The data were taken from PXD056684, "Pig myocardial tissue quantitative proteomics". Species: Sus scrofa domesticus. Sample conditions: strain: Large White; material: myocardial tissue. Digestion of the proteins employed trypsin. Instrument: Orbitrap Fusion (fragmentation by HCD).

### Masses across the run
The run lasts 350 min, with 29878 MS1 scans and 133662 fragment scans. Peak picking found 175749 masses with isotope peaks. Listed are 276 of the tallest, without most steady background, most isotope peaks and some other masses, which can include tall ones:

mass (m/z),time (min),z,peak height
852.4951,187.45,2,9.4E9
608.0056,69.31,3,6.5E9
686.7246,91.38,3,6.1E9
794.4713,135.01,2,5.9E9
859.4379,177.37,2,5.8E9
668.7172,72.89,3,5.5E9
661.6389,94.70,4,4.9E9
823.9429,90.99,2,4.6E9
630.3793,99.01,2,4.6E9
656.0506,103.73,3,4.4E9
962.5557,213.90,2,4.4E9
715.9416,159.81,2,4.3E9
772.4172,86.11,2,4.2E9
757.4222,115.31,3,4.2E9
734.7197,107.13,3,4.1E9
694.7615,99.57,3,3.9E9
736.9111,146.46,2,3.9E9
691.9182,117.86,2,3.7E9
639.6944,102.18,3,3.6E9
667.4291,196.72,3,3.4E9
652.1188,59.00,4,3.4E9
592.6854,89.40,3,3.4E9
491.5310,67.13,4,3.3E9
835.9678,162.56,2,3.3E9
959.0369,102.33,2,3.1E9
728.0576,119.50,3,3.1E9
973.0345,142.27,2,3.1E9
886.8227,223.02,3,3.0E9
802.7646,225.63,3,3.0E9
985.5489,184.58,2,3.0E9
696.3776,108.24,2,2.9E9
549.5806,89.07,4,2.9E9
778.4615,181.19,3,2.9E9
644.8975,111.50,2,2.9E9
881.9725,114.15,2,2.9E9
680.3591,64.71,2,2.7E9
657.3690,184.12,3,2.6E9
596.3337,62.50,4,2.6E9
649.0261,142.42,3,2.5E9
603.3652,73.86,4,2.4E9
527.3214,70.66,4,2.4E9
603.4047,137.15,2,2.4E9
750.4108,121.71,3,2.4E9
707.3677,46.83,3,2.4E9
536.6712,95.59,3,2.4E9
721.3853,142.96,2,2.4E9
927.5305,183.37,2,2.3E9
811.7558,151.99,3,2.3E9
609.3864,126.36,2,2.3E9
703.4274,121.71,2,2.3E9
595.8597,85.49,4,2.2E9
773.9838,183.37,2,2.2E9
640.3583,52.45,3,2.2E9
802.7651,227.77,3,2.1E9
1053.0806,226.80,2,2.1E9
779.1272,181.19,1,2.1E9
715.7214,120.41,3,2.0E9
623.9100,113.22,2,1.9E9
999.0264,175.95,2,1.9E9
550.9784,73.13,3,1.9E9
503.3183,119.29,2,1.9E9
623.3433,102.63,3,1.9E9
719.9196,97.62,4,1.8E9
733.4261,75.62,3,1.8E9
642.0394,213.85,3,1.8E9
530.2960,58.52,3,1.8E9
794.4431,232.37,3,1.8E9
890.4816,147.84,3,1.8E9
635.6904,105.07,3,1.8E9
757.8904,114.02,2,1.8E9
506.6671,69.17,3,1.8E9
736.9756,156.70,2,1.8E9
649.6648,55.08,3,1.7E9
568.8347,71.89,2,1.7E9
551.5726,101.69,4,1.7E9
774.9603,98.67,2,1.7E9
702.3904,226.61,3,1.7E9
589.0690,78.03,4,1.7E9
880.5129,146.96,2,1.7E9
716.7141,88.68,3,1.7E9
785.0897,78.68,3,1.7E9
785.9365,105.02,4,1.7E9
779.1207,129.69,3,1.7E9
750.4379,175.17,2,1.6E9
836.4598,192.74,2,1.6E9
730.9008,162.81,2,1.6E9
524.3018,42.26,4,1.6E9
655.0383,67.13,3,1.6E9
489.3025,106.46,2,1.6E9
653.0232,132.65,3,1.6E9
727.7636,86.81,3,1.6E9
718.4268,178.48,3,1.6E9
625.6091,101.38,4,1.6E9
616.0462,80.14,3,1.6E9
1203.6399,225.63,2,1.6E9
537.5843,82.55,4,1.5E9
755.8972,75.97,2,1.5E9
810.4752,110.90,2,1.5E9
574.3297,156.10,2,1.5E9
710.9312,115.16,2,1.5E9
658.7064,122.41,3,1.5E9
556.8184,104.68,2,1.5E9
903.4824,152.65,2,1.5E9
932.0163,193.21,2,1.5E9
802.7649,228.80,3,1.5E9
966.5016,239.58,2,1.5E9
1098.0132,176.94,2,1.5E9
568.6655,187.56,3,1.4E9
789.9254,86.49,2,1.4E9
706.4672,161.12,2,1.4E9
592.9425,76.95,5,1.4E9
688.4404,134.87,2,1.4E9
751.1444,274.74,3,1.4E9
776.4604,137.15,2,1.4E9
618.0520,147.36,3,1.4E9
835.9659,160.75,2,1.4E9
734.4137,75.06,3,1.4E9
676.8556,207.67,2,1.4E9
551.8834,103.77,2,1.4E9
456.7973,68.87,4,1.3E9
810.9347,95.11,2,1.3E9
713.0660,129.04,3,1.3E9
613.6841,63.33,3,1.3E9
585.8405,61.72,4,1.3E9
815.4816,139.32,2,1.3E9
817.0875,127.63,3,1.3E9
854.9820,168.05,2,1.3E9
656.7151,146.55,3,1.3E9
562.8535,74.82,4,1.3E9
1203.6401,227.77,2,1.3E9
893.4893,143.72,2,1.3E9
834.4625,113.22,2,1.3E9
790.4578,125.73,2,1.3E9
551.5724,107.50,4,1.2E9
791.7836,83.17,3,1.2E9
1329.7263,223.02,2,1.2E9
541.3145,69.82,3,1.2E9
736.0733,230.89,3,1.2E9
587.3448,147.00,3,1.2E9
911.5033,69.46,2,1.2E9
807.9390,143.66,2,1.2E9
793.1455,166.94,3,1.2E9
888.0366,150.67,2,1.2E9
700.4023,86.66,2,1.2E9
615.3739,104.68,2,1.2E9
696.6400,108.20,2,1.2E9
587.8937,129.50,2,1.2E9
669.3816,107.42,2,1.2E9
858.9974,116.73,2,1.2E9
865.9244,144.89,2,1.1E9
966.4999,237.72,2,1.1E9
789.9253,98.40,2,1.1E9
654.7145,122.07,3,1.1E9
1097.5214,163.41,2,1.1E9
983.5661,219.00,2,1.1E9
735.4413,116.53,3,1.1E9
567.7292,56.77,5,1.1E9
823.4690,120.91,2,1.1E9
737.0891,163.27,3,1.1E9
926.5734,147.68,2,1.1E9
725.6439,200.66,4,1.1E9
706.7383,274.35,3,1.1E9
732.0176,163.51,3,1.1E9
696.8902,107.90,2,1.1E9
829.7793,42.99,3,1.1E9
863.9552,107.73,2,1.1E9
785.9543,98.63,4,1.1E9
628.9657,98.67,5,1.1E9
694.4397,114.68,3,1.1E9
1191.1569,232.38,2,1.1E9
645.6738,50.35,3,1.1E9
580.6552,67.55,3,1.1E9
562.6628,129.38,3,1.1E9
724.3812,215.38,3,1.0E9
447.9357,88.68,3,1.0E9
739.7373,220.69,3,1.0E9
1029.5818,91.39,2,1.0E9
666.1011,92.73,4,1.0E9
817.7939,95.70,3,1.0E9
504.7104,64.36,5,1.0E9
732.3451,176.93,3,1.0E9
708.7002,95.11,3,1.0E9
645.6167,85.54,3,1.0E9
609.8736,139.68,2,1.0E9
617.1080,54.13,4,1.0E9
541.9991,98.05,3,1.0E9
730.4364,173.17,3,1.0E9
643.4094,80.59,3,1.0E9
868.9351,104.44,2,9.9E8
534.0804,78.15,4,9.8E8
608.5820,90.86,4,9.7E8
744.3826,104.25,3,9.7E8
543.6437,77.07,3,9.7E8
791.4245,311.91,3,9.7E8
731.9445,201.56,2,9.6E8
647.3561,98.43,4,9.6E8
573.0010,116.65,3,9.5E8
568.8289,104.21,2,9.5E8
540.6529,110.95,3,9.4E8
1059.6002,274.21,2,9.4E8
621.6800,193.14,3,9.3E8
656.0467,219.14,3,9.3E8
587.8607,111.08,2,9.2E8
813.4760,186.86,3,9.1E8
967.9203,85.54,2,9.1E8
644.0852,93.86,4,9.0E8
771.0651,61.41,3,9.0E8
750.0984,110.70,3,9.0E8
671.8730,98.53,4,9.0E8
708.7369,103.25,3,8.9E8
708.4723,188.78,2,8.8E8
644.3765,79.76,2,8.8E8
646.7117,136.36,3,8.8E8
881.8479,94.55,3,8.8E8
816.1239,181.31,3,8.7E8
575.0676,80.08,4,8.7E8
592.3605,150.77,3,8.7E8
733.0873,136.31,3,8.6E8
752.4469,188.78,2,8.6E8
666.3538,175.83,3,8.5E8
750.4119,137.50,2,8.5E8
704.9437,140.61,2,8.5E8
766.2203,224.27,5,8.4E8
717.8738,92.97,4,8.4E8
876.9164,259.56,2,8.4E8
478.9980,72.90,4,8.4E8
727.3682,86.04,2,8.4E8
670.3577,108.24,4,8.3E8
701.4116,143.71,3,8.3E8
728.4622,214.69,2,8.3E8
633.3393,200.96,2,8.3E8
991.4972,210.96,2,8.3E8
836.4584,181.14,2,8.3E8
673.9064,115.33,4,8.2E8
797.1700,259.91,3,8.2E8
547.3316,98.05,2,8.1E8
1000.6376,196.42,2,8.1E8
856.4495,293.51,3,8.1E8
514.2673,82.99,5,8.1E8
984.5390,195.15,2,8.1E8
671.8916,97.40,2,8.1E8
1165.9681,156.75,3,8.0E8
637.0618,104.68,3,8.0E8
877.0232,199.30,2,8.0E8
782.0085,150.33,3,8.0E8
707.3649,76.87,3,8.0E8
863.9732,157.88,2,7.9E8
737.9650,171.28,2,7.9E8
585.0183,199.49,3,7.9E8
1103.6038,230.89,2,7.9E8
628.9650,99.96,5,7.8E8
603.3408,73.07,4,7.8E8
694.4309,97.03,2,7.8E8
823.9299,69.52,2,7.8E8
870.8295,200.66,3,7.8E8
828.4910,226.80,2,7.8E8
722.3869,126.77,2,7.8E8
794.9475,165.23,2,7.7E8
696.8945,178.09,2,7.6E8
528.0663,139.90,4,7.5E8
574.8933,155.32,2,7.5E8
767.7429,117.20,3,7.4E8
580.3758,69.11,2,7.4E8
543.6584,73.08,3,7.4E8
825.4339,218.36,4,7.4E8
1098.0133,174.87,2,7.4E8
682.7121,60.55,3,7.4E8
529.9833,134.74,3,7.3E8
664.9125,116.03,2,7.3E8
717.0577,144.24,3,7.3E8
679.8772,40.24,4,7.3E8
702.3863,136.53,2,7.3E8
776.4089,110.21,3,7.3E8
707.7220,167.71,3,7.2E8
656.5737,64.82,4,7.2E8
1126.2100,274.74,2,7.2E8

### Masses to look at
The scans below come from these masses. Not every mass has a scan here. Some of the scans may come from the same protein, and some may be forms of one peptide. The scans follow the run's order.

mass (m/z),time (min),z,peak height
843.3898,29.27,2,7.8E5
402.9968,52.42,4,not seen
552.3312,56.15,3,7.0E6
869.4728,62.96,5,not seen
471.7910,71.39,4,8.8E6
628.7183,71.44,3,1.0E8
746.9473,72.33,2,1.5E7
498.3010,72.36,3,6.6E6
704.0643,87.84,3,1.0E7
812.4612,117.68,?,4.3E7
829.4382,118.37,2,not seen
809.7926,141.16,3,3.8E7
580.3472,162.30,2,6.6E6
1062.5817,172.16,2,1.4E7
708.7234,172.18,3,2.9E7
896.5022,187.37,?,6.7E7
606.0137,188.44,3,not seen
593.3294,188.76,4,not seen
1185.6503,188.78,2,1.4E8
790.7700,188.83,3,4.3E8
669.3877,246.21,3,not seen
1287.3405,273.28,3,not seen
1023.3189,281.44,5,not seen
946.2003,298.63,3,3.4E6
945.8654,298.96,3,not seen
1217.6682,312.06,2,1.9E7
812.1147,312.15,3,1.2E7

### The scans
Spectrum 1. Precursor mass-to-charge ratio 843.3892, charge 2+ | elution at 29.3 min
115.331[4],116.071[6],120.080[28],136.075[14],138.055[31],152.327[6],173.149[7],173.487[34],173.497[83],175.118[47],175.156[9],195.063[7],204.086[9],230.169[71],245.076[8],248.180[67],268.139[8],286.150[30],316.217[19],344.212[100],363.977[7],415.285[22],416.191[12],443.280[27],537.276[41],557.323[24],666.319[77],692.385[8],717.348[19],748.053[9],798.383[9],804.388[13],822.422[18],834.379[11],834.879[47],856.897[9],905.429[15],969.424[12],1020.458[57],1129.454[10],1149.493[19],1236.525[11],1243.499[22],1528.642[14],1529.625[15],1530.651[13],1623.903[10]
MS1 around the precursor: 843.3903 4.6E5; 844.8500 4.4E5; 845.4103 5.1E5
Fragment assignments: 175.118 y1+; 537.276 y4+; 666.319 y5+; 969.424 y8+; 1129.454 y9+; 1243.499 y10+; 344.212 b1+; 443.280 b2+; 557.323 b3+; 717.348 b4+; 804.388 b5+; 905.429 b6+; 1020.458 b7+; 1149.493 b8+; 1236.525 b9+; 286.150 y2-NH3+; 316.217 a1+; 415.285 a2+; 834.379 prec-H2O++; 834.879 prec-NH3++; 245.076 internal-DE; 120.080 imm(F); 230.169 whole tag
Likeliest peptide: (+229.16)-NVNC(+57.02)STDESFQR (prob. 0.99)
Protein: hydroxymethylglutaryl-CoA lyase (HMGCL, I3LIL5)

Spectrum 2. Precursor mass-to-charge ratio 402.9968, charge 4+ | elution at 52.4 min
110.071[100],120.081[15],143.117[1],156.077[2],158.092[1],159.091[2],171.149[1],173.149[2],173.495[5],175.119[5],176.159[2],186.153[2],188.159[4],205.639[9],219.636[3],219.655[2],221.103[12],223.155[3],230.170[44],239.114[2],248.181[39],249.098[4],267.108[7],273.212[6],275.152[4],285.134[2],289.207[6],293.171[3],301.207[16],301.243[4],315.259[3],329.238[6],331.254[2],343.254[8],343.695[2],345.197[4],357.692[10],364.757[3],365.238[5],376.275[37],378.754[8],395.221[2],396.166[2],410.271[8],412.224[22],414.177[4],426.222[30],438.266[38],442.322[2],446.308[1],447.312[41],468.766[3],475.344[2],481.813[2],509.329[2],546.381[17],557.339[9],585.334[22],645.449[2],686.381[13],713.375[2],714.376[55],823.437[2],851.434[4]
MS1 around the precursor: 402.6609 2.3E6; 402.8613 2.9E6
Fragment assignments: 376.275 y1+; 447.312 y2+; 546.381 y3+; 645.449 y4+; 301.207 b1+; 438.266 b2+; 219.636 b2++; 585.334 b3+; 293.171 b3++; 714.376 b4+; 357.692 b4++; 851.434 b5+; 426.222 b5++; 273.212 a1+; 410.271 a2+; 557.339 a3+; 686.381 a4+; 823.437 a5+; 239.114 internal-EH-CO; 249.098 internal-EH-H2O; 267.108 internal-EH; 285.134 internal-HF; 396.166 internal-HFE-H2O; 414.177 internal-HFE; 110.071 imm(H); 120.081 imm(F); 230.170 whole tag
Likeliest peptide: (+229.16)-AHFEHIVVAK(+229.16) (prob. 0.99)
Protein: Enoyl-CoA hydratase, mitochondrial (ECHS1, A0A287AA21)

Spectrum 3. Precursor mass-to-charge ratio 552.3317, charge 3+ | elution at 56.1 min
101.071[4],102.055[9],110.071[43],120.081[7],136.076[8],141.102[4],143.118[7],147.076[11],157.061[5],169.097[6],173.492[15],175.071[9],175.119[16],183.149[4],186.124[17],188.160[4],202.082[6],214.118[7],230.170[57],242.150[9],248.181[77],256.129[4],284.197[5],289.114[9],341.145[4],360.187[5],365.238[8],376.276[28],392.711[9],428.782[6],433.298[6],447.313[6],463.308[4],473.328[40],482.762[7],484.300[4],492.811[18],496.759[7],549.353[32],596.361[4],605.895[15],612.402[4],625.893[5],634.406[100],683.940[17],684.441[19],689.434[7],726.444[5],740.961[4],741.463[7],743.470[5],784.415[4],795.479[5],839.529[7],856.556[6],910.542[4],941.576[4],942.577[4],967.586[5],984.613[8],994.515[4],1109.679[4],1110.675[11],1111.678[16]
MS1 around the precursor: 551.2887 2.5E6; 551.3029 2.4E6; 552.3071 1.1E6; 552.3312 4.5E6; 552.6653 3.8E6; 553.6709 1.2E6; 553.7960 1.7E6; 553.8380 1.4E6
Fragment assignments: 376.276 y1+; 473.328 y2+; 743.470 y4+; 856.556 y5+; 428.782 y5++; 984.613 y6+; 492.811 y6++; 549.353 y7++; 605.895 y8++; 634.406 y9++; 683.940 y10++; 740.961 y11++; 175.071 b2+; 289.114 b3+; 612.402 y3-NH3+; 726.444 y4-NH3+; 839.529 y5-NH3+; 967.586 y6-NH3+; 484.300 y6-NH3++; 625.893 y9-NH3++; 157.061 b2-H2O+; 147.076 a2+; 186.124 internal-NV-CO; 202.082 internal-SN; 214.118 internal-NV; 242.150 internal-IQ; 284.197 internal-GLI; 101.071 imm(Q); 230.170 whole tag; 684.441 y10++ M+1; 741.463 y11++ M+1
Likeliest peptide: SSNVGLIQLNRPK(+229.16) (prob. 0.99)
Protein: Enoyl-CoA hydratase, mitochondrial (ECHS1, A0A287AA21)

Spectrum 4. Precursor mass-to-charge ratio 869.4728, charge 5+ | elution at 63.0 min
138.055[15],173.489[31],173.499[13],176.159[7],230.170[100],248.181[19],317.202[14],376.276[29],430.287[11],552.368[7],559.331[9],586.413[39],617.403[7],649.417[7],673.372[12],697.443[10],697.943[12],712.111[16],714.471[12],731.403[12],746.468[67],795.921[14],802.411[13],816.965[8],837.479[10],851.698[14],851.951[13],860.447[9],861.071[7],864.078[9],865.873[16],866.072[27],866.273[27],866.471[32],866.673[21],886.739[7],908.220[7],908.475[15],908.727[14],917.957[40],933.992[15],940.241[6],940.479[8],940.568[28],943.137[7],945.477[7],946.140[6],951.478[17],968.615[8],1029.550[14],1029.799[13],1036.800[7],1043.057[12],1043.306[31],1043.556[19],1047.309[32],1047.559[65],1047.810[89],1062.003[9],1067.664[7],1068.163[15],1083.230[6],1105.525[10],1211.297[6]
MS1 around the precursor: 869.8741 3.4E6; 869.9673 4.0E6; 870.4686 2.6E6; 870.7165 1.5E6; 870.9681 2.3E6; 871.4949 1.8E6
Fragment assignments: 376.276 y1+; 586.413 y3+; 714.471 y4+; 940.568 y6+; 649.417 y7++; 697.943 y8++; 746.468 y9++; 968.615 y11++; 1067.664 y13++; 712.111 y13+++; 317.202 b1+; 430.287 b2+; 559.331 b3+; 673.372 b4+; 802.411 b5+; 731.403 b9++; 795.921 b10++; 860.447 b11++; 917.957 b12++; 1062.003 b14++; 1105.525 b15++; 951.478 b19+++; 697.443 y4-NH3+; 865.873 prec-H2O^5; 866.072 prec-NH3^5; 552.368 internal-K(+229.16)PP; 230.170 whole tag; 866.273 prec-NH3^5 M+1; 866.471 prec-NH3^5 M+2; 866.673 prec-NH3^5 M+3; 1068.163 y13++ M+1
Likeliest peptide: (+229.16)-SLENETSNK(+229.16)EEDC(+57.02)QSPTSK(+229.16)PPK(+229.16)PEQPLK(+229.16) (prob. 0.99)
Protein: Eukaryotic translation initiation factor 4B (A0A8D1VS30)

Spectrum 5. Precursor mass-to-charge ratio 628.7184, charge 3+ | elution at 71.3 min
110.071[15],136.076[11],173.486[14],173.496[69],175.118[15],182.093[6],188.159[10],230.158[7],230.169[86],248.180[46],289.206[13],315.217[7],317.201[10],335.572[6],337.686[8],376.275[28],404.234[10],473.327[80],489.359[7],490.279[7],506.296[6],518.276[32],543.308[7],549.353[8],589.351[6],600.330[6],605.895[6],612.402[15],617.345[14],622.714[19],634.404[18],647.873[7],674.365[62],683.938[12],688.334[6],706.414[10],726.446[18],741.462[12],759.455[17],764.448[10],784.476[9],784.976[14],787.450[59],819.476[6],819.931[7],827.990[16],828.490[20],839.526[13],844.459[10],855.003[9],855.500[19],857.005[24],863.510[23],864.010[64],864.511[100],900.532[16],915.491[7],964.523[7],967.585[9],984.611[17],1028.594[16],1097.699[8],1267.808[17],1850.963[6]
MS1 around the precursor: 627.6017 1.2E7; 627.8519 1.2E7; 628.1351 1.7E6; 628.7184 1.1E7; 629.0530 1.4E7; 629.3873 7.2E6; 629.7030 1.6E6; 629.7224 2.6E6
Relative to scan 3, this peptide measures about 229.16 Da heavier. Shared peaks include that scan's y1+, y2+, y6+, y7++, y8++, y9++ and y10++. Moved by the same mass: that scan's b2+ to 404.234, b3+ to 518.276.
Fragment assignments: 376.275 y1+; 473.327 y2+; 315.217 y3++; 984.611 y6+; 1097.699 y7+; 549.353 y7++; 605.895 y8++; 1267.808 y9+; 634.404 y9++; 683.938 y10++; 784.476 y12++; 317.201 b1+; 404.234 b2+; 518.276 b3+; 617.345 b4+; 674.365 b5+; 787.450 b6+; 900.532 b7+; 1028.594 b8+; 706.414 b11++; 612.402 y3-NH3+; 726.446 y4-NH3+; 839.526 y5-NH3+; 967.585 y6-NH3+; 289.206 a1+; 490.279 a3+; 589.351 a4+; 759.455 a6+; 622.714 prec-H2O+++; 230.169 whole tag; 784.976 y12++ M+1
Likeliest peptide: (+229.16)-SSNVGLIQLNRPK(+229.16) (prob. 0.99)
Protein: Enoyl-CoA hydratase, mitochondrial (ECHS1, A0A287AA21)

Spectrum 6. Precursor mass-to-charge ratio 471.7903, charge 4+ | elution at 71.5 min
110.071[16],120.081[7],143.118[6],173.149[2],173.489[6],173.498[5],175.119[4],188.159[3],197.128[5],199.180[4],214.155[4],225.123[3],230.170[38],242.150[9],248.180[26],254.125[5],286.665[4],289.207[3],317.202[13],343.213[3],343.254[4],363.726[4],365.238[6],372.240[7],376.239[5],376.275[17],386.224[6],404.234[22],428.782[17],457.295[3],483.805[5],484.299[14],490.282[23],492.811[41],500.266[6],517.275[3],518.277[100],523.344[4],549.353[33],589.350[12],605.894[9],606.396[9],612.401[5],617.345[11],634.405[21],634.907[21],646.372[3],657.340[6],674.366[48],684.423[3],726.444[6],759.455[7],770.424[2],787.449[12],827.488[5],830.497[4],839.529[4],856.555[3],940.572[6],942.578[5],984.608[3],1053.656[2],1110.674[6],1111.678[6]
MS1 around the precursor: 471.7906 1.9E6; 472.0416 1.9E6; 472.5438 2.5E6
The same neutral mass as scan 5, in a different charge state and at about the same time. Shared peaks include that scan's b4+, b5+, b6+, y1+, y6+, y7++, y8++ and y9++.
Fragment assignments: 376.275 y1+; 372.240 y4++; 856.555 y5+; 428.782 y5++; 984.608 y6+; 492.811 y6++; 549.353 y7++; 605.894 y8++; 634.405 y9++; 317.202 b1+; 404.234 b2+; 518.277 b3+; 617.345 b4+; 674.366 b5+; 787.449 b6+; 612.401 y3-NH3+; 726.444 y4-NH3+; 363.726 y4-NH3++; 839.529 y5-NH3+; 484.299 y6-NH3++; 386.224 b2-H2O+; 500.266 b3-H2O+; 657.340 b5-NH3+; 770.424 b6-NH3+; 289.207 a1+; 376.239 a2+; 490.282 a3+; 589.350 a4+; 646.372 a5+; 759.455 a6+; 942.578 prec++; 214.155 internal-IQ-CO; 242.150 internal-IQ; 230.170 whole tag; 606.396 y8++ M+1; 634.907 y9++ M+1
Likeliest peptide: (+229.16)-SSNVGLIQLNRPK(+229.16) (prob. 0.99)
Protein: Enoyl-CoA hydratase, mitochondrial (ECHS1, A0A287AA21)

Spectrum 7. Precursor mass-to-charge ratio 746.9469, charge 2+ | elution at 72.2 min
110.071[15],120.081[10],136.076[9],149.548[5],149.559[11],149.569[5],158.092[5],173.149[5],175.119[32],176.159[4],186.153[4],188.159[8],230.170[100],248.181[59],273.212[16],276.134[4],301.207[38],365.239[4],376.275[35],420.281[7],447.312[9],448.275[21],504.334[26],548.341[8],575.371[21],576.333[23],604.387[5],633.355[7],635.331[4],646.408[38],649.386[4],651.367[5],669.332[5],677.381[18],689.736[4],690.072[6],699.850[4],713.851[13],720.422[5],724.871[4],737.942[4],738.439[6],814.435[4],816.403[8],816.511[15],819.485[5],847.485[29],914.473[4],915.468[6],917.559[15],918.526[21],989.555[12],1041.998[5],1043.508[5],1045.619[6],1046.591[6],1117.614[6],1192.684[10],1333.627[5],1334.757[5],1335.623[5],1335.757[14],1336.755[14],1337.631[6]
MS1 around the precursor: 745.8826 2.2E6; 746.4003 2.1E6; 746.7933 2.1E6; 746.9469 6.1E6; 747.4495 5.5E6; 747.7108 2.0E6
Fragment assignments: 376.275 y1+; 447.312 y2+; 504.334 y3+; 575.371 y4+; 646.408 y5+; 816.511 y7+; 917.559 y8+; 1045.619 y9+; 1192.684 y10+; 301.207 b1+; 448.275 b2+; 576.333 b3+; 677.381 b4+; 847.485 b6+; 918.526 b7+; 989.555 b8+; 1046.591 b9+; 1117.614 b10+; 273.212 a1+; 420.281 a2+; 548.341 a3+; 649.386 a4+; 737.942 prec-H2O++; 738.439 prec-NH3++; 276.134 internal-FQ; 120.081 imm(F); 230.170 whole tag
Likeliest peptide: (+229.16)-AFQTAVAAGAK(+229.16) (prob. 0.99)
Protein: hydroxymethylglutaryl-CoA lyase (HMGCL, I3LIL5)

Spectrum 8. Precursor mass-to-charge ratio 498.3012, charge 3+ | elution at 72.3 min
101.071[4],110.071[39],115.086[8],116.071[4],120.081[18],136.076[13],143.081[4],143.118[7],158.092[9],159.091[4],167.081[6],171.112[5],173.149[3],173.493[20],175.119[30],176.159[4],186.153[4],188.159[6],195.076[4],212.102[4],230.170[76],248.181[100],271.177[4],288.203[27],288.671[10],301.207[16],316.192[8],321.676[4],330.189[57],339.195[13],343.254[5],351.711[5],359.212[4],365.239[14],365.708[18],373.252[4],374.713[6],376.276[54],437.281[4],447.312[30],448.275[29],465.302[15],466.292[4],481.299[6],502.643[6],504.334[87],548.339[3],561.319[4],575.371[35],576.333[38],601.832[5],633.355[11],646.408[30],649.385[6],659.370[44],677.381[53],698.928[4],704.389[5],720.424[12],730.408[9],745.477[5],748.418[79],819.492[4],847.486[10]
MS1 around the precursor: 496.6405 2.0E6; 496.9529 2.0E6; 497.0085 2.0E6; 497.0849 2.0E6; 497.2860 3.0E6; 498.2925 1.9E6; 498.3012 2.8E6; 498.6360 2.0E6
The same neutral mass as scan 7, at another charge and at about the same time. The peaks in common include scan 7's b3+, b4+, b6+, y1+, y2+, y3+, y4+ and y5+.
Fragment assignments: 376.276 y1+; 447.312 y2+; 504.334 y3+; 575.371 y4+; 646.408 y5+; 745.477 y6+; 301.207 b1+; 448.275 b2+; 576.333 b3+; 677.381 b4+; 748.418 b5+; 847.486 b6+; 659.370 b4-H2O+; 730.408 b5-H2O+; 548.339 a3+; 649.385 a4+; 720.424 a5+; 819.492 a6+; 115.086 internal-AA-CO; 143.081 internal-AA; 143.118 internal-AV-CO; 171.112 internal-AV; 101.071 imm(Q); 120.081 imm(F); 230.170 whole tag
Likeliest peptide: (+229.16)-AFQTAVAAGAK(+229.16) (prob. 0.99)
Protein: hydroxymethylglutaryl-CoA lyase (HMGCL, I3LIL5)

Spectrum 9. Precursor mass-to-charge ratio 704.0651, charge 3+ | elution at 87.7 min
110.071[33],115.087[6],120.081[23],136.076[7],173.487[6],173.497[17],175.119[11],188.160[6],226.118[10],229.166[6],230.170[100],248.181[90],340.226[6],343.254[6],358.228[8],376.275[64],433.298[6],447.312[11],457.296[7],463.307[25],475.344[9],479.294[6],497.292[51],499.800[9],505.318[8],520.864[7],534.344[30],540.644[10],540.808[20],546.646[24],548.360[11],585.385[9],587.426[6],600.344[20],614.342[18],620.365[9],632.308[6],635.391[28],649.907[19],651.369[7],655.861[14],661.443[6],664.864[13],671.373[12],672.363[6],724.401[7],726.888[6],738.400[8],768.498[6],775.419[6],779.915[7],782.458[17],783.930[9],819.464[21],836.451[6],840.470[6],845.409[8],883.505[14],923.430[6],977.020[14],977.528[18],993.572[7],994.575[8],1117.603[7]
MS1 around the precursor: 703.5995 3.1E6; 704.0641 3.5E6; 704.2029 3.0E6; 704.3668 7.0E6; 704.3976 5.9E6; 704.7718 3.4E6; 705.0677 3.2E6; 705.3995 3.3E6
Fragment assignments: 376.275 y1+; 463.307 y2+; 534.344 y3+; 635.391 y4+; 782.458 y5+; 883.505 y6+; 1117.603 y8+; 587.426 b1+; 993.572 b4+; 497.292 b4++; 540.808 b5++; 614.342 b6++; 664.864 b7++; 738.400 b8++; 655.861 b7-H2O++; 779.915 b9-H2O++; 120.081 imm(F); 136.076 imm(Y); 230.170 whole tag; 994.575 b4+ M+1
Likeliest peptide: (+229.16)-K(+229.16)QYDSFTFTASK(+229.16) (prob. 0.99)
Protein: Transmembrane emp24 domain-containing protein 7 (TMED7, A0A8W4FNR6)

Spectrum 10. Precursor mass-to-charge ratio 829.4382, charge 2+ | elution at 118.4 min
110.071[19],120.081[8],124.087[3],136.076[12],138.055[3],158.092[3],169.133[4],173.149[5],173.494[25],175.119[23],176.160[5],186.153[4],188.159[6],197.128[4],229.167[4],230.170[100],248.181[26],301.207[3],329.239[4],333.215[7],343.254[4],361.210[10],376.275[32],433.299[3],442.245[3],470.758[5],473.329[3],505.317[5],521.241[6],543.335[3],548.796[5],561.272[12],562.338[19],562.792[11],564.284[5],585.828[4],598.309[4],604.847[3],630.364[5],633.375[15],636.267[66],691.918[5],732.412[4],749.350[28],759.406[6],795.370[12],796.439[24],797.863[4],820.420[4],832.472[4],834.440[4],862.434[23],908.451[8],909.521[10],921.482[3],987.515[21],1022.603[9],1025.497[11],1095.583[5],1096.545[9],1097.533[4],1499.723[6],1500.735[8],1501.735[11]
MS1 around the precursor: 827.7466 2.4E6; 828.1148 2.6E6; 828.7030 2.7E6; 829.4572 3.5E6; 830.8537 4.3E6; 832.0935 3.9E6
Fragment assignments: 376.275 y1+; 505.317 y2+; 562.338 y3+; 633.375 y4+; 796.439 y5+; 909.521 y6+; 1022.603 y7+; 361.210 b1+; 521.241 b2+; 636.267 b3+; 749.350 b4+; 862.434 b5+; 1025.497 b6+; 333.215 a1+; 834.440 a5+; 136.076 imm(Y); 230.170 whole tag
Likeliest peptide: (+229.16)-MC(+57.02)DIIYAGEK(+229.16) (prob. 0.99)
Protein: Enoyl-CoA hydratase, mitochondrial (ECHS1, A0A287AA21)

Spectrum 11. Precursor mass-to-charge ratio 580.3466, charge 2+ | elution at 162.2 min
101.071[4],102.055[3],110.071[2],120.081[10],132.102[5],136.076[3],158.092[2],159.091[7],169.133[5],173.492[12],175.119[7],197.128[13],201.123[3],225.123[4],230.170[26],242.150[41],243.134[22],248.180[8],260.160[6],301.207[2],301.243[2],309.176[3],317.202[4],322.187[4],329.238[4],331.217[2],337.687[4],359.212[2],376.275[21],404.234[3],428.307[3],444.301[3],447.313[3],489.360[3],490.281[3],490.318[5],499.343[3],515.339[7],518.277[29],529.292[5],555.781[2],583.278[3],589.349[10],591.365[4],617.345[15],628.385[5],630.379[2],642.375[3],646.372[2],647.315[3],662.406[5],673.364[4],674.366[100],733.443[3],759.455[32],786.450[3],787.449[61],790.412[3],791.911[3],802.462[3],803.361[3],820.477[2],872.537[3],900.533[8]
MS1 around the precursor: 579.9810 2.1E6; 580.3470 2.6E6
Against scan 6, this peptide measures about 724.45 Da lighter. Recurring here: scan 6's b1+, b2+, b3+, b4+, b5+ and b6+. Shifted by that mass: scan 6's y5+ to 132.102 (y1+ here), y6+ to 260.160 (y2+ here).
Fragment assignments: 132.102 y1+; 260.160 y2+; 317.202 b1+; 404.234 b2+; 518.277 b3+; 617.345 b4+; 674.366 b5+; 787.449 b6+; 900.533 b7+; 242.150 y2-H2O+; 243.134 y2-NH3+; 490.281 a3+; 589.349 a4+; 646.372 a5+; 759.455 a6+; 872.537 a7+; 101.071 imm(Q); 230.170 whole tag
Likeliest peptide: (+229.16)-SSNVGLIQL (prob. 0.99)
Protein: Enoyl-CoA hydratase, mitochondrial (ECHS1, A0A287AA21)

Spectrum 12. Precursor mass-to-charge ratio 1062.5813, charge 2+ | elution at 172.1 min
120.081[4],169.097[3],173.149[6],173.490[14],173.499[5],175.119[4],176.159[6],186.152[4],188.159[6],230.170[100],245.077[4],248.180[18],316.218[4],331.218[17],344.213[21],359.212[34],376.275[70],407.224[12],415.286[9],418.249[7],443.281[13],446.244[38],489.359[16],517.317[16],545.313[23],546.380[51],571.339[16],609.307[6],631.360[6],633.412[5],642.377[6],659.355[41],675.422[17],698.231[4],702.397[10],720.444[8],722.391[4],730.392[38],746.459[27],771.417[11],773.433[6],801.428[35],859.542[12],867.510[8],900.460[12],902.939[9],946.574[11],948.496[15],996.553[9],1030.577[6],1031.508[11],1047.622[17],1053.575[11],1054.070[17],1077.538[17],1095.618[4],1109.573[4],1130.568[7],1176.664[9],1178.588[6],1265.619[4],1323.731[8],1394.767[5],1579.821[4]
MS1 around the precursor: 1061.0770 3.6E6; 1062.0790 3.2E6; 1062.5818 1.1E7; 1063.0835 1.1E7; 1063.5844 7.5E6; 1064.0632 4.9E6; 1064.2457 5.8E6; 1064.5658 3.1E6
Fragment assignments: 376.275 y1+; 489.359 y2+; 546.380 y3+; 675.422 y4+; 746.459 y5+; 859.542 y6+; 946.574 y7+; 1047.622 y8+; 1176.664 y9+; 1323.731 y10+; 1394.767 y11+; 359.212 b1+; 446.244 b2+; 545.313 b3+; 659.355 b4+; 730.392 b5+; 801.428 b6+; 948.496 b7+; 1077.538 b8+; 1178.588 b9+; 1265.619 b10+; 331.218 a1+; 418.249 a2+; 517.317 a3+; 631.360 a4+; 702.397 a5+; 773.433 a6+; 1053.575 prec-H2O++; 1054.070 prec-NH3++; 120.081 imm(F); 230.170 whole tag
Likeliest peptide: (+229.16)-ESVNAAFETSLAEGLK(+229.16) (prob. 0.99)
Protein: Enoyl-CoA hydratase, mitochondrial (ECHS1, A0A287AA21)
Probable second peptide in the scan: (+229.16)-NVQAEEMVEFSSGLK(+229.16)/2 at m/z 1063.56, with 443.281 b2+; 571.339 b3+; 633.412 y4+; 642.377 b4+; 720.444 y5+; 771.417 b5+; 867.510 y6+; 900.460 b6+; 996.553 y7+; 1031.508 b7+; 1095.618 y8+; 1130.568 b8+

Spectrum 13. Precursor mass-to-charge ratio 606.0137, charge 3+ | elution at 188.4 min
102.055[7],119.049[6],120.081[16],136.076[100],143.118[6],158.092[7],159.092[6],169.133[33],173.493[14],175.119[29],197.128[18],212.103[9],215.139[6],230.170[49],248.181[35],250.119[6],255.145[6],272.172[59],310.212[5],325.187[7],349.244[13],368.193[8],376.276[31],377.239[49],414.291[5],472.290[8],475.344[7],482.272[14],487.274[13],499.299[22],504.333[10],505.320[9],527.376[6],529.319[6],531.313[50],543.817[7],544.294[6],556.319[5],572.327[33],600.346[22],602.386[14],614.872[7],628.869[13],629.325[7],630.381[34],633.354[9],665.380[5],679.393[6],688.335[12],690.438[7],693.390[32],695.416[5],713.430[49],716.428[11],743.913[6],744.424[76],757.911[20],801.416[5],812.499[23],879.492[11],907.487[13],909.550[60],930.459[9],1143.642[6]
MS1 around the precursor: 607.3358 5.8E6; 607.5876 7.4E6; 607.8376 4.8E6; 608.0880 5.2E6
Fragment assignments: 175.119 y1+; 499.299 y4+; 600.346 y5+; 713.430 y6+; 812.499 y7+; 909.550 y8+; 377.239 b1+; 531.313 b3+; 630.381 b4+; 744.424 b5+; 907.487 b6+; 158.092 y1-NH3+; 482.272 y4-NH3+; 695.416 y6-H2O+; 349.244 a1+; 602.386 a4+; 716.428 a5+; 879.492 a6+; 169.133 internal-PV-CO; 197.128 internal-PV; 212.103 internal-PN; 215.139 internal-LT; 310.212 internal-PVL; 325.187 internal-PNL; 368.193 internal-PGVN; 120.081 imm(F); 136.076 imm(Y); 230.170 whole tag
Likeliest peptide: (+229.16)-FPGVNYPVLTPNLR (prob. 0.99)
Protein: hydroxymethylglutaryl-CoA lyase (HMGCL, I3LIL5)

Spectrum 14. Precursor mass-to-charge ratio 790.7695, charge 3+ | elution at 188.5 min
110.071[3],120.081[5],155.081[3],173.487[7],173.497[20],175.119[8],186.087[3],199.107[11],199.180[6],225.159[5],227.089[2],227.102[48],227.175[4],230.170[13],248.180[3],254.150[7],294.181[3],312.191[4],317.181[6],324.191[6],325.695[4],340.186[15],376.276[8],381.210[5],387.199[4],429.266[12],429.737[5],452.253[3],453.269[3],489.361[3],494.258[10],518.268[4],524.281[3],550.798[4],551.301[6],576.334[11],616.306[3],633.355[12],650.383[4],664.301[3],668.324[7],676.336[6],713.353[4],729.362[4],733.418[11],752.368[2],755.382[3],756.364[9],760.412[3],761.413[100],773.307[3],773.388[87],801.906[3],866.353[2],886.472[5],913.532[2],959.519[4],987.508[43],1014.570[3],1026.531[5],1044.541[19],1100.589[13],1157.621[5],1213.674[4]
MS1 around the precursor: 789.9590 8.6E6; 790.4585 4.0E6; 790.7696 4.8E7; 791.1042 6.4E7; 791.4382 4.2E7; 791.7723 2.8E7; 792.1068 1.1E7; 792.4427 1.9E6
Fragment assignments: 175.119 y1+; 518.268 y5+; 676.336 y7+; 773.388 y8+; 387.199 y8++; 886.472 y9+; 1044.541 y11+; 1157.621 y12+; 429.266 b2+; 576.334 b3+; 633.355 b4+; 761.413 b5+; 987.508 b7+; 1100.589 b8+; 1213.674 b9+; 755.382 y8-H2O+; 756.364 y8-NH3+; 1026.531 y11-H2O+; 733.418 a5+; 959.519 a7+; 155.081 internal-PG; 186.087 internal-GQ; 199.107 internal-PE-CO; 199.180 internal-IL-CO; 227.102 internal-PE; 227.175 internal-IL; 294.181 internal-TIP-H2O; 312.191 internal-TIP; 340.186 internal-PEI; 453.269 internal-PEIL; 120.081 imm(F); 230.170 whole tag
Likeliest peptide: (+229.16)-AQFGQPEILLGTIPGTGGTQR (prob. 0.90) or (+229.16)-AQFGQPEILLTGIPGTGGTQR (prob. 0.05)
Protein: Enoyl-CoA hydratase, mitochondrial (ECHS1, A0A287AA21)

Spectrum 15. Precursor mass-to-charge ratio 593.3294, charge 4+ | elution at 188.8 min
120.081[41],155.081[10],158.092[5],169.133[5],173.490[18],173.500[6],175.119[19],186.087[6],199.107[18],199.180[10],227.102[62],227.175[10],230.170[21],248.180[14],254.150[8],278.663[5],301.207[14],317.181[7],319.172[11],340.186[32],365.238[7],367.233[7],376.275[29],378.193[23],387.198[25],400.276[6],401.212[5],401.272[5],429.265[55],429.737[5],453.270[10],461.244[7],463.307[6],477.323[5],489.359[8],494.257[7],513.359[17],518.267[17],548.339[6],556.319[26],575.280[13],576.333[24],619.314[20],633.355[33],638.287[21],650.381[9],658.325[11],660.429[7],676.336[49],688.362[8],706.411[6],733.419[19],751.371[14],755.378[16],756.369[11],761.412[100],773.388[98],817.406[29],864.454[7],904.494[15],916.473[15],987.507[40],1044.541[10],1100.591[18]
Same neutral mass as scan 14, at another charge and at about the same time. Recurring here: that scan's b7+, b8+, y1+, y5+, y7+, y8+, y8++ and y11+.
Fragment assignments: 175.119 y1+; 461.244 y4+; 518.267 y5+; 619.314 y6+; 676.336 y7+; 773.388 y8+; 387.198 y8++; 1044.541 y11+; 301.207 b1+; 429.265 b2+; 576.333 b3+; 633.355 b4+; 761.412 b5+; 987.507 b7+; 1100.591 b8+; 158.092 y1-NH3+; 658.325 y7-H2O+; 755.378 y8-H2O+; 756.369 y8-NH3+; 378.193 y8-H2O++; 401.272 a2+; 548.339 a3+; 733.419 a5+; 155.081 internal-PG; 186.087 internal-GQ; 199.107 internal-PE-CO; 199.180 internal-IL-CO; 227.102 internal-PE; 227.175 internal-IL; 340.186 internal-PEI; 453.270 internal-PEIL; 120.081 imm(F); 230.170 whole tag
Likeliest peptide: (+229.16)-AQFGQPEILLGTIPGTGGTQR (prob. 0.95)
Protein: Enoyl-CoA hydratase, mitochondrial (ECHS1, A0A287AA21)

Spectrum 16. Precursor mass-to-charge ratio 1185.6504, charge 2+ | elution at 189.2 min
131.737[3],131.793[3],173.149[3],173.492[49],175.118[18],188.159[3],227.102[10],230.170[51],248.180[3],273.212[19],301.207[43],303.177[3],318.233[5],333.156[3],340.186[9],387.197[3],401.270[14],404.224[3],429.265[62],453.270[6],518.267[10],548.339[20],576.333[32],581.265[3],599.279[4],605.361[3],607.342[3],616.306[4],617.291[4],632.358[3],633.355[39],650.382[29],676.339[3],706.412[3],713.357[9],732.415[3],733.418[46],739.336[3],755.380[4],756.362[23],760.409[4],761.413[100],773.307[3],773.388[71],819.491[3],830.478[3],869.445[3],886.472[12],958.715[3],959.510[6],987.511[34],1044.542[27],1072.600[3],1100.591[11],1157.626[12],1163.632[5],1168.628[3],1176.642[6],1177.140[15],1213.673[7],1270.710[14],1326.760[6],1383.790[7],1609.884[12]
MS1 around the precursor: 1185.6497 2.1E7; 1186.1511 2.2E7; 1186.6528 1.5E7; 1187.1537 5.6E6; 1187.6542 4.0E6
The same neutral mass as scan 14, at another charge. Shared peaks include that scan's b9+, y1+, y5+, y7+, y8+, y9+, y11+ and y12+.
Fragment assignments: 175.118 y1+; 303.177 y2+; 404.224 y3+; 518.267 y5+; 676.339 y7+; 773.388 y8+; 886.472 y9+; 1044.542 y11+; 1157.626 y12+; 1270.710 y13+; 1609.884 y16+; 301.207 b1+; 429.265 b2+; 576.333 b3+; 633.355 b4+; 761.413 b5+; 987.511 b7+; 1100.591 b8+; 1213.673 b9+; 1326.760 b10+; 1383.790 b11+; 387.197 y3-NH3+; 755.380 y8-H2O+; 756.362 y8-NH3+; 869.445 y9-NH3+; 273.212 a1+; 401.270 a2+; 548.339 a3+; 605.361 a4+; 733.418 a5+; 959.510 a7+; 1072.600 a8+; 1176.642 prec-H2O++; 1177.140 prec-NH3++; 227.102 internal-PE; 333.156 internal-QFG; 340.186 internal-PEI; 453.270 internal-PEIL; 230.170 whole tag
Likeliest peptide: (+229.16)-AQFGQPEILLGTIPGTGGTQR (prob. 0.99)
Protein: Enoyl-CoA hydratase, mitochondrial (ECHS1, A0A287AA21)

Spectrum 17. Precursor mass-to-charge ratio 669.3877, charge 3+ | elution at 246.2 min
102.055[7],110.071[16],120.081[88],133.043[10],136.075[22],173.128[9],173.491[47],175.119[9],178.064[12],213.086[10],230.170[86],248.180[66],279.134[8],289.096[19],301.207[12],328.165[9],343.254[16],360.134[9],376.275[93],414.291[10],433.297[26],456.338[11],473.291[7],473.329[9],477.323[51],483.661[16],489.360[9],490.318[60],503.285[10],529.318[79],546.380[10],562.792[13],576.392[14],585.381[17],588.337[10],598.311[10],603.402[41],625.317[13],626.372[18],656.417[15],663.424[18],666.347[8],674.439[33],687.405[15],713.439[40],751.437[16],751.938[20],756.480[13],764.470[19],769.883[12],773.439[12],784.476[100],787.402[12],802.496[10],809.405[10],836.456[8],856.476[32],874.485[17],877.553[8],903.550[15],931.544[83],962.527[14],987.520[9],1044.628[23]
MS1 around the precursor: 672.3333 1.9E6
Fragment assignments: 376.275 y1+; 490.318 y2+; 603.402 y3+; 674.439 y4+; 802.496 y5+; 962.527 y6+; 343.254 b1+; 456.338 b2+; 585.381 b3+; 656.417 b4+; 713.439 b5+; 784.476 b6+; 931.544 b7+; 1044.628 b8+; 473.291 y2-NH3+; 756.480 a6+; 903.550 a7+; 289.096 internal-C(+57.02)Q; 360.134 internal-C(+57.02)QA; 102.055 imm(E); 120.081 imm(F); 133.043 imm(C(cam)); 230.170 whole tag
Likeliest peptide: (+229.16)-LLEAGAFIC(+57.02)QALNK(+229.16) (prob. 0.99)
Protein: hydroxymethylglutaryl-CoA lyase (HMGCL, I3LIL5)

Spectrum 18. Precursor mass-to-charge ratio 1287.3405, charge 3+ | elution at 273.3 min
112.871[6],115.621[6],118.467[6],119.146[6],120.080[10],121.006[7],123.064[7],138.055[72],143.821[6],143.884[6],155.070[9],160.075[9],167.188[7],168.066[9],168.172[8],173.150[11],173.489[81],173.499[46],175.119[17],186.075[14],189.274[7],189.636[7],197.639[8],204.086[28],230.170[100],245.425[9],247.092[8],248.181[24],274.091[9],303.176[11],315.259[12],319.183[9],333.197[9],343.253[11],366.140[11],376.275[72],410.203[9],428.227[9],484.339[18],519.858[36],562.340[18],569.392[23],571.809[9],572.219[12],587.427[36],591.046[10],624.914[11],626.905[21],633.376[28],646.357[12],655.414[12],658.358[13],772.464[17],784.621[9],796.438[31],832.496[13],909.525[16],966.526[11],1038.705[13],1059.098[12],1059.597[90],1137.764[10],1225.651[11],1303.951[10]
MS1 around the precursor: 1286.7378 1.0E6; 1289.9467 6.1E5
Relative to scan 10, the neutral mass is about 2202.14 Da heavier. The peaks in common include that scan's y1+, y3+, y4+, y5+ and y6+.
Fragment assignments: 376.275 y1+; 562.340 y3+; 633.376 y4+; 796.438 y5+; 909.525 y6+; 587.427 b1+; 484.339 b5++; 1038.705 b6+; 519.858 b6++; 1137.764 b7+; 569.392 b7++; 626.905 b8++; 655.414 b9++; 772.464 b11++; 230.170 whole tag
Likeliest peptide: (+229.16)-K(+229.16)PVIAAVN(+0.98)GYALGGGC(+57.02)ELAMMC(+57.02)DIIYAGEK(+229.16) (prob. 0.90)
Protein: Enoyl-CoA hydratase, mitochondrial (ECHS1, A0A287AA21)

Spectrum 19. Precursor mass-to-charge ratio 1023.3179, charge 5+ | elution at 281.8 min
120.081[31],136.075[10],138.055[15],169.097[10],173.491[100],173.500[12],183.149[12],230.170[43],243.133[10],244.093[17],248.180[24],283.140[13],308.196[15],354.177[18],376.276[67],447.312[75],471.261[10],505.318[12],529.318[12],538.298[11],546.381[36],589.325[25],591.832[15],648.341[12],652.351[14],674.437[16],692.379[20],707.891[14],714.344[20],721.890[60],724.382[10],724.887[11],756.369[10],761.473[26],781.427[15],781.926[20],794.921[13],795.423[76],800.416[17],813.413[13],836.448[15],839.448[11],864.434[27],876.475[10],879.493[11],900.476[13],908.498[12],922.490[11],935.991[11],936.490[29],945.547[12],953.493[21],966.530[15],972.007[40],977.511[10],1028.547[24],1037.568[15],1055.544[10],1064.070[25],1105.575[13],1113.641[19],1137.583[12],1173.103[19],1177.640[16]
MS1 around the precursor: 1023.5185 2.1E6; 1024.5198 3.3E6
Fragment assignments: nothing assigned
Likeliest peptide: unassigned

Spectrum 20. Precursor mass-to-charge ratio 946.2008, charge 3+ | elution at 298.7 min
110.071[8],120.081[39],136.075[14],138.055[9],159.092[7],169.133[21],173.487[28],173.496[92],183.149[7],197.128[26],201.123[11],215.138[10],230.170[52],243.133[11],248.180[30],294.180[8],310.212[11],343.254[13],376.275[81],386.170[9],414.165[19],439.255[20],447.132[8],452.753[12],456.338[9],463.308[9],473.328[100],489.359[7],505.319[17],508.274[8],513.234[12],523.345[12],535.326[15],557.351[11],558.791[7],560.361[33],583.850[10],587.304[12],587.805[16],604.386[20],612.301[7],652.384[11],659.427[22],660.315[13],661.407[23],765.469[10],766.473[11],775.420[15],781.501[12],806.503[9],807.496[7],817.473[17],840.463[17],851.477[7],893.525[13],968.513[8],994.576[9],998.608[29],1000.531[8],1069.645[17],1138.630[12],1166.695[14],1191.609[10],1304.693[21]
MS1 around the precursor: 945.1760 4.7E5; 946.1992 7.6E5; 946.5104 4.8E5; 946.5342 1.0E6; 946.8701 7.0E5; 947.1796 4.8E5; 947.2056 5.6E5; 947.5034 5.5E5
Fragment assignments: 376.275 y1+; 473.328 y2+; 560.361 y3+; 659.427 y4+; 806.503 y5+; 893.525 y6+; 994.576 y7+; 343.254 b1+; 557.351 b3+; 817.473 b5+; 1191.609 b9+; 1304.693 b10+; 310.212 internal-LPV; 439.255 internal-PVIE; 120.081 imm(F); 230.170 whole tag
Likeliest peptide: (+229.16)-LVDM(+15.99)LSETGLPVIEVTSFVSPK(+229.16) picked at isotope +1 (prob. 0.99)
Protein: hydroxymethylglutaryl-CoA lyase (HMGCL, I3LIL5)

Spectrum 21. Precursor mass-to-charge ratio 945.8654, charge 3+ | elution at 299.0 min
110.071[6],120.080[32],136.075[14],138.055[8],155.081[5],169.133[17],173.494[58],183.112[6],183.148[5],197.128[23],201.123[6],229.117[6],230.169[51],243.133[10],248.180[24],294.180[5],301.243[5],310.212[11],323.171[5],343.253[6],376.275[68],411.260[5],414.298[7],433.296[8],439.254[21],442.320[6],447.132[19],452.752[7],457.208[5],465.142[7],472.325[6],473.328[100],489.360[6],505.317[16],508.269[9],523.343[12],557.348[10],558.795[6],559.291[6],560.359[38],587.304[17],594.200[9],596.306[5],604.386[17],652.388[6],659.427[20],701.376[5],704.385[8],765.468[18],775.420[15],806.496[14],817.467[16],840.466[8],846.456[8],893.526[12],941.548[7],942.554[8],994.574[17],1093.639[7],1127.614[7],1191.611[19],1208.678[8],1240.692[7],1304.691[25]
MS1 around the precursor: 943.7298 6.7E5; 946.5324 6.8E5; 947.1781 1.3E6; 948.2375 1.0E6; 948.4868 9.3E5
Fragment assignments: 376.275 y1+; 473.328 y2+; 560.359 y3+; 659.427 y4+; 806.496 y5+; 893.526 y6+; 994.574 y7+; 1093.639 y8+; 343.253 b1+; 442.320 b2+; 557.348 b3+; 704.385 b4+; 817.467 b5+; 1191.611 b9+; 1304.691 b10+; 1127.614 b9-CH4SO+; 1240.692 b10-CH4SO+; 169.133 internal-PV-CO; 183.112 internal-LS-H2O; 197.128 internal-PV; 201.123 internal-LS; 229.117 internal-EV; 243.133 internal-IE; 310.212 internal-LPV; 439.254 internal-PVIE; 120.080 imm(F); 230.169 whole tag
Likeliest peptide: (+229.16)-LVDM(+15.99)LSETGLPVIEVTSFVSPK(+229.16) (prob. 0.99)
Protein: hydroxymethylglutaryl-CoA lyase (HMGCL, I3LIL5)

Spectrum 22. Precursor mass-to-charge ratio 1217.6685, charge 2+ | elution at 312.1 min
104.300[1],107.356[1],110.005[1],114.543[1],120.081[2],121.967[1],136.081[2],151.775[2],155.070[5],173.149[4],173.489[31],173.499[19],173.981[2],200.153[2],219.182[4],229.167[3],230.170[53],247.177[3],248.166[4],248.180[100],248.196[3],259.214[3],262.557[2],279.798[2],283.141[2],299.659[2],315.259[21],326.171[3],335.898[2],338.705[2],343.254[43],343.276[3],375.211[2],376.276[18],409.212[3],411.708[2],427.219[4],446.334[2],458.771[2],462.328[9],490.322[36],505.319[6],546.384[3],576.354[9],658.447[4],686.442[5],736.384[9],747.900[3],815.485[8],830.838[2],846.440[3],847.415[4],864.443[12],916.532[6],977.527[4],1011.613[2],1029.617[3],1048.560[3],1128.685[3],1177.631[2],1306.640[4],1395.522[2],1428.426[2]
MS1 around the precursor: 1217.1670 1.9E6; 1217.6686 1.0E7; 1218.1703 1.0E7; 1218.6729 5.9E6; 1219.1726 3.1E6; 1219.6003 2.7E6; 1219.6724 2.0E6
Fragment assignments: 376.276 y1+; 505.319 y2+; 576.354 y3+; 736.384 y4+; 864.443 y5+; 977.527 y6+; 1048.560 y7+; 1306.640 y9+; 343.254 b1+; 490.322 b2+; 686.442 b4+; 815.485 b5+; 916.532 b6+; 1029.617 b7+; 1128.685 b8+; 846.440 y5-H2O+; 847.415 y5-NH3+; 1011.613 b7-H2O+; 315.259 a1+; 462.328 a2+; 658.447 a4+; 326.171 internal-PVE; 427.219 internal-PVET; 120.081 imm(F); 230.170 whole tag
Likeliest peptide: (+229.16)-IFPVETLVEEAIQC(+57.02)AEK(+229.16) (prob. 0.99)
Protein: Enoyl-CoA hydratase, mitochondrial (ECHS1, A0A287AA21)

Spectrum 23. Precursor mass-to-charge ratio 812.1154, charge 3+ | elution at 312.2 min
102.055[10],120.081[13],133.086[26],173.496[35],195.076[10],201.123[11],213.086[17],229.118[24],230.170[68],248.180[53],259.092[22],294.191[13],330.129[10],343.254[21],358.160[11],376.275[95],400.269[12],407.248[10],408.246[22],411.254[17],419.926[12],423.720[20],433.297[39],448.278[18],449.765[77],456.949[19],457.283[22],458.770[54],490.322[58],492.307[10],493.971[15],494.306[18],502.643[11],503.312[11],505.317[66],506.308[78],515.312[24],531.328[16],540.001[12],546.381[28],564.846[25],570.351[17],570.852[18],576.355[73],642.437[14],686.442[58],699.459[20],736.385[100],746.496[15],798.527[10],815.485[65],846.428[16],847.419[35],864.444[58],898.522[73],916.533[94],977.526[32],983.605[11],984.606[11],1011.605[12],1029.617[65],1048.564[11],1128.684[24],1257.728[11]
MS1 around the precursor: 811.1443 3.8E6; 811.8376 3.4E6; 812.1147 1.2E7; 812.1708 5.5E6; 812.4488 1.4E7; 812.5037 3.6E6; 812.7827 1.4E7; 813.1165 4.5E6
Same neutral mass as scan 22, at another charge and at about the same time. The peaks in common include scan 22's b8+, y1+, y2+, y3+, y4+, y5+, y6+ and y7+.
Fragment assignments: 376.275 y1+; 505.317 y2+; 576.355 y3+; 736.385 y4+; 864.444 y5+; 977.526 y6+; 1048.564 y7+; 343.254 b1+; 490.322 b2+; 686.442 b4+; 815.485 b5+; 916.533 b6+; 1029.617 b7+; 1128.684 b8+; 1257.728 b9+; 846.428 y5-H2O+; 847.419 y5-NH3+; 423.720 y5-H2O++; 898.522 b6-H2O+; 1011.605 b7-H2O+; 201.123 internal-VE-CO; 229.118 internal-VE; 259.092 internal-EE; 330.129 internal-EEA; 358.160 internal-VEE; 102.055 imm(E); 120.081 imm(F); 230.170 whole tag
Likeliest peptide: (+229.16)-IFPVETLVEEAIQC(+57.02)AEK(+229.16) (prob. 0.99)
Protein: Enoyl-CoA hydratase, mitochondrial (ECHS1, A0A287AA21)

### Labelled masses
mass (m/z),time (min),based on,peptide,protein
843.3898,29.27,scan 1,(+229.16)-NVNC(+57.02)STDESFQR,HMGCL
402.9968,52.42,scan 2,(+229.16)-AHFEHIVVAK(+229.16),ECHS1
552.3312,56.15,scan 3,SSNVGLIQLNRPK(+229.16),ECHS1
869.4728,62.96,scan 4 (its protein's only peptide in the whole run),(+229.16)-SLENETSNK(+229.16)EEDC(+57.02)QSPTSK(+229.16)PPK(+229.16)PEQPLK(+229.16),Eukaryotic translation initiation factor 4B (A0A8D1VS30) (rests on one peptide)
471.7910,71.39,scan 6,(+229.16)-SSNVGLIQLNRPK(+229.16),ECHS1
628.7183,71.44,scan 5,(+229.16)-SSNVGLIQLNRPK(+229.16),ECHS1
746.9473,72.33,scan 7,(+229.16)-AFQTAVAAGAK(+229.16),HMGCL
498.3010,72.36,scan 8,(+229.16)-AFQTAVAAGAK(+229.16),HMGCL
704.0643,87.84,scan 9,(+229.16)-K(+229.16)QYDSFTFTASK(+229.16),TMED7
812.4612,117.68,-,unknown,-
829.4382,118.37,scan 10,(+229.16)-MC(+57.02)DIIYAGEK(+229.16),ECHS1
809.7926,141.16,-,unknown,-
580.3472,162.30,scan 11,(+229.16)-SSNVGLIQL,ECHS1
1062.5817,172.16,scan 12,(+229.16)-ESVNAAFETSLAEGLK(+229.16),ECHS1
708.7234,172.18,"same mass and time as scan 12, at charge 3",(+229.16)-ESVNAAFETSLAEGLK(+229.16),ECHS1
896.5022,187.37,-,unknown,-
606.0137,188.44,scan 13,(+229.16)-FPGVNYPVLTPNLR,HMGCL
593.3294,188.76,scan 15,(+229.16)-AQFGQPEILLGTIPGTGGTQR,ECHS1
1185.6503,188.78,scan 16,(+229.16)-AQFGQPEILLGTIPGTGGTQR,ECHS1
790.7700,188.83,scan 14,(+229.16)-AQFGQPEILLGTIPGTGGTQR,ECHS1
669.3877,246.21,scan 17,(+229.16)-LLEAGAFIC(+57.02)QALNK(+229.16),HMGCL
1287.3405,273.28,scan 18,(+229.16)-K(+229.16)PVIAAVN(+0.98)GYALGGGC(+57.02)ELAMMC(+57.02)DIIYAGEK(+229.16),ECHS1
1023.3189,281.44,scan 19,unknown,-
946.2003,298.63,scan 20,(+229.16)-LVDM(+15.99)LSETGLPVIEVTSFVSPK(+229.16) picked at isotope +1,HMGCL
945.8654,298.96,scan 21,(+229.16)-LVDM(+15.99)LSETGLPVIEVTSFVSPK(+229.16),HMGCL
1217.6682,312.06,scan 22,(+229.16)-IFPVETLVEEAIQC(+57.02)AEK(+229.16),ECHS1
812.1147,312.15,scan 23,(+229.16)-IFPVETLVEEAIQC(+57.02)AEK(+229.16),ECHS1

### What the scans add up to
- Scans 1, 7, 8, 13, 17, 20 and 21: 5 peptides of hydroxymethylglutaryl-CoA lyase (HMGCL, I3LIL5). These scans cover residues 107-128, 146-170, 186-197 and 347-360 of its 373 residues.
- Scans 2, 3, 5, 6, 10, 11, 12, 14, 15, 16, 18, 22 and 23: 8 peptides of Enoyl-CoA hydratase, mitochondrial (ECHS1, A0A287AA21). These scans cover residues 69-78, 82-94, 166-216, 250-266 and 280-295 of its 328 residues.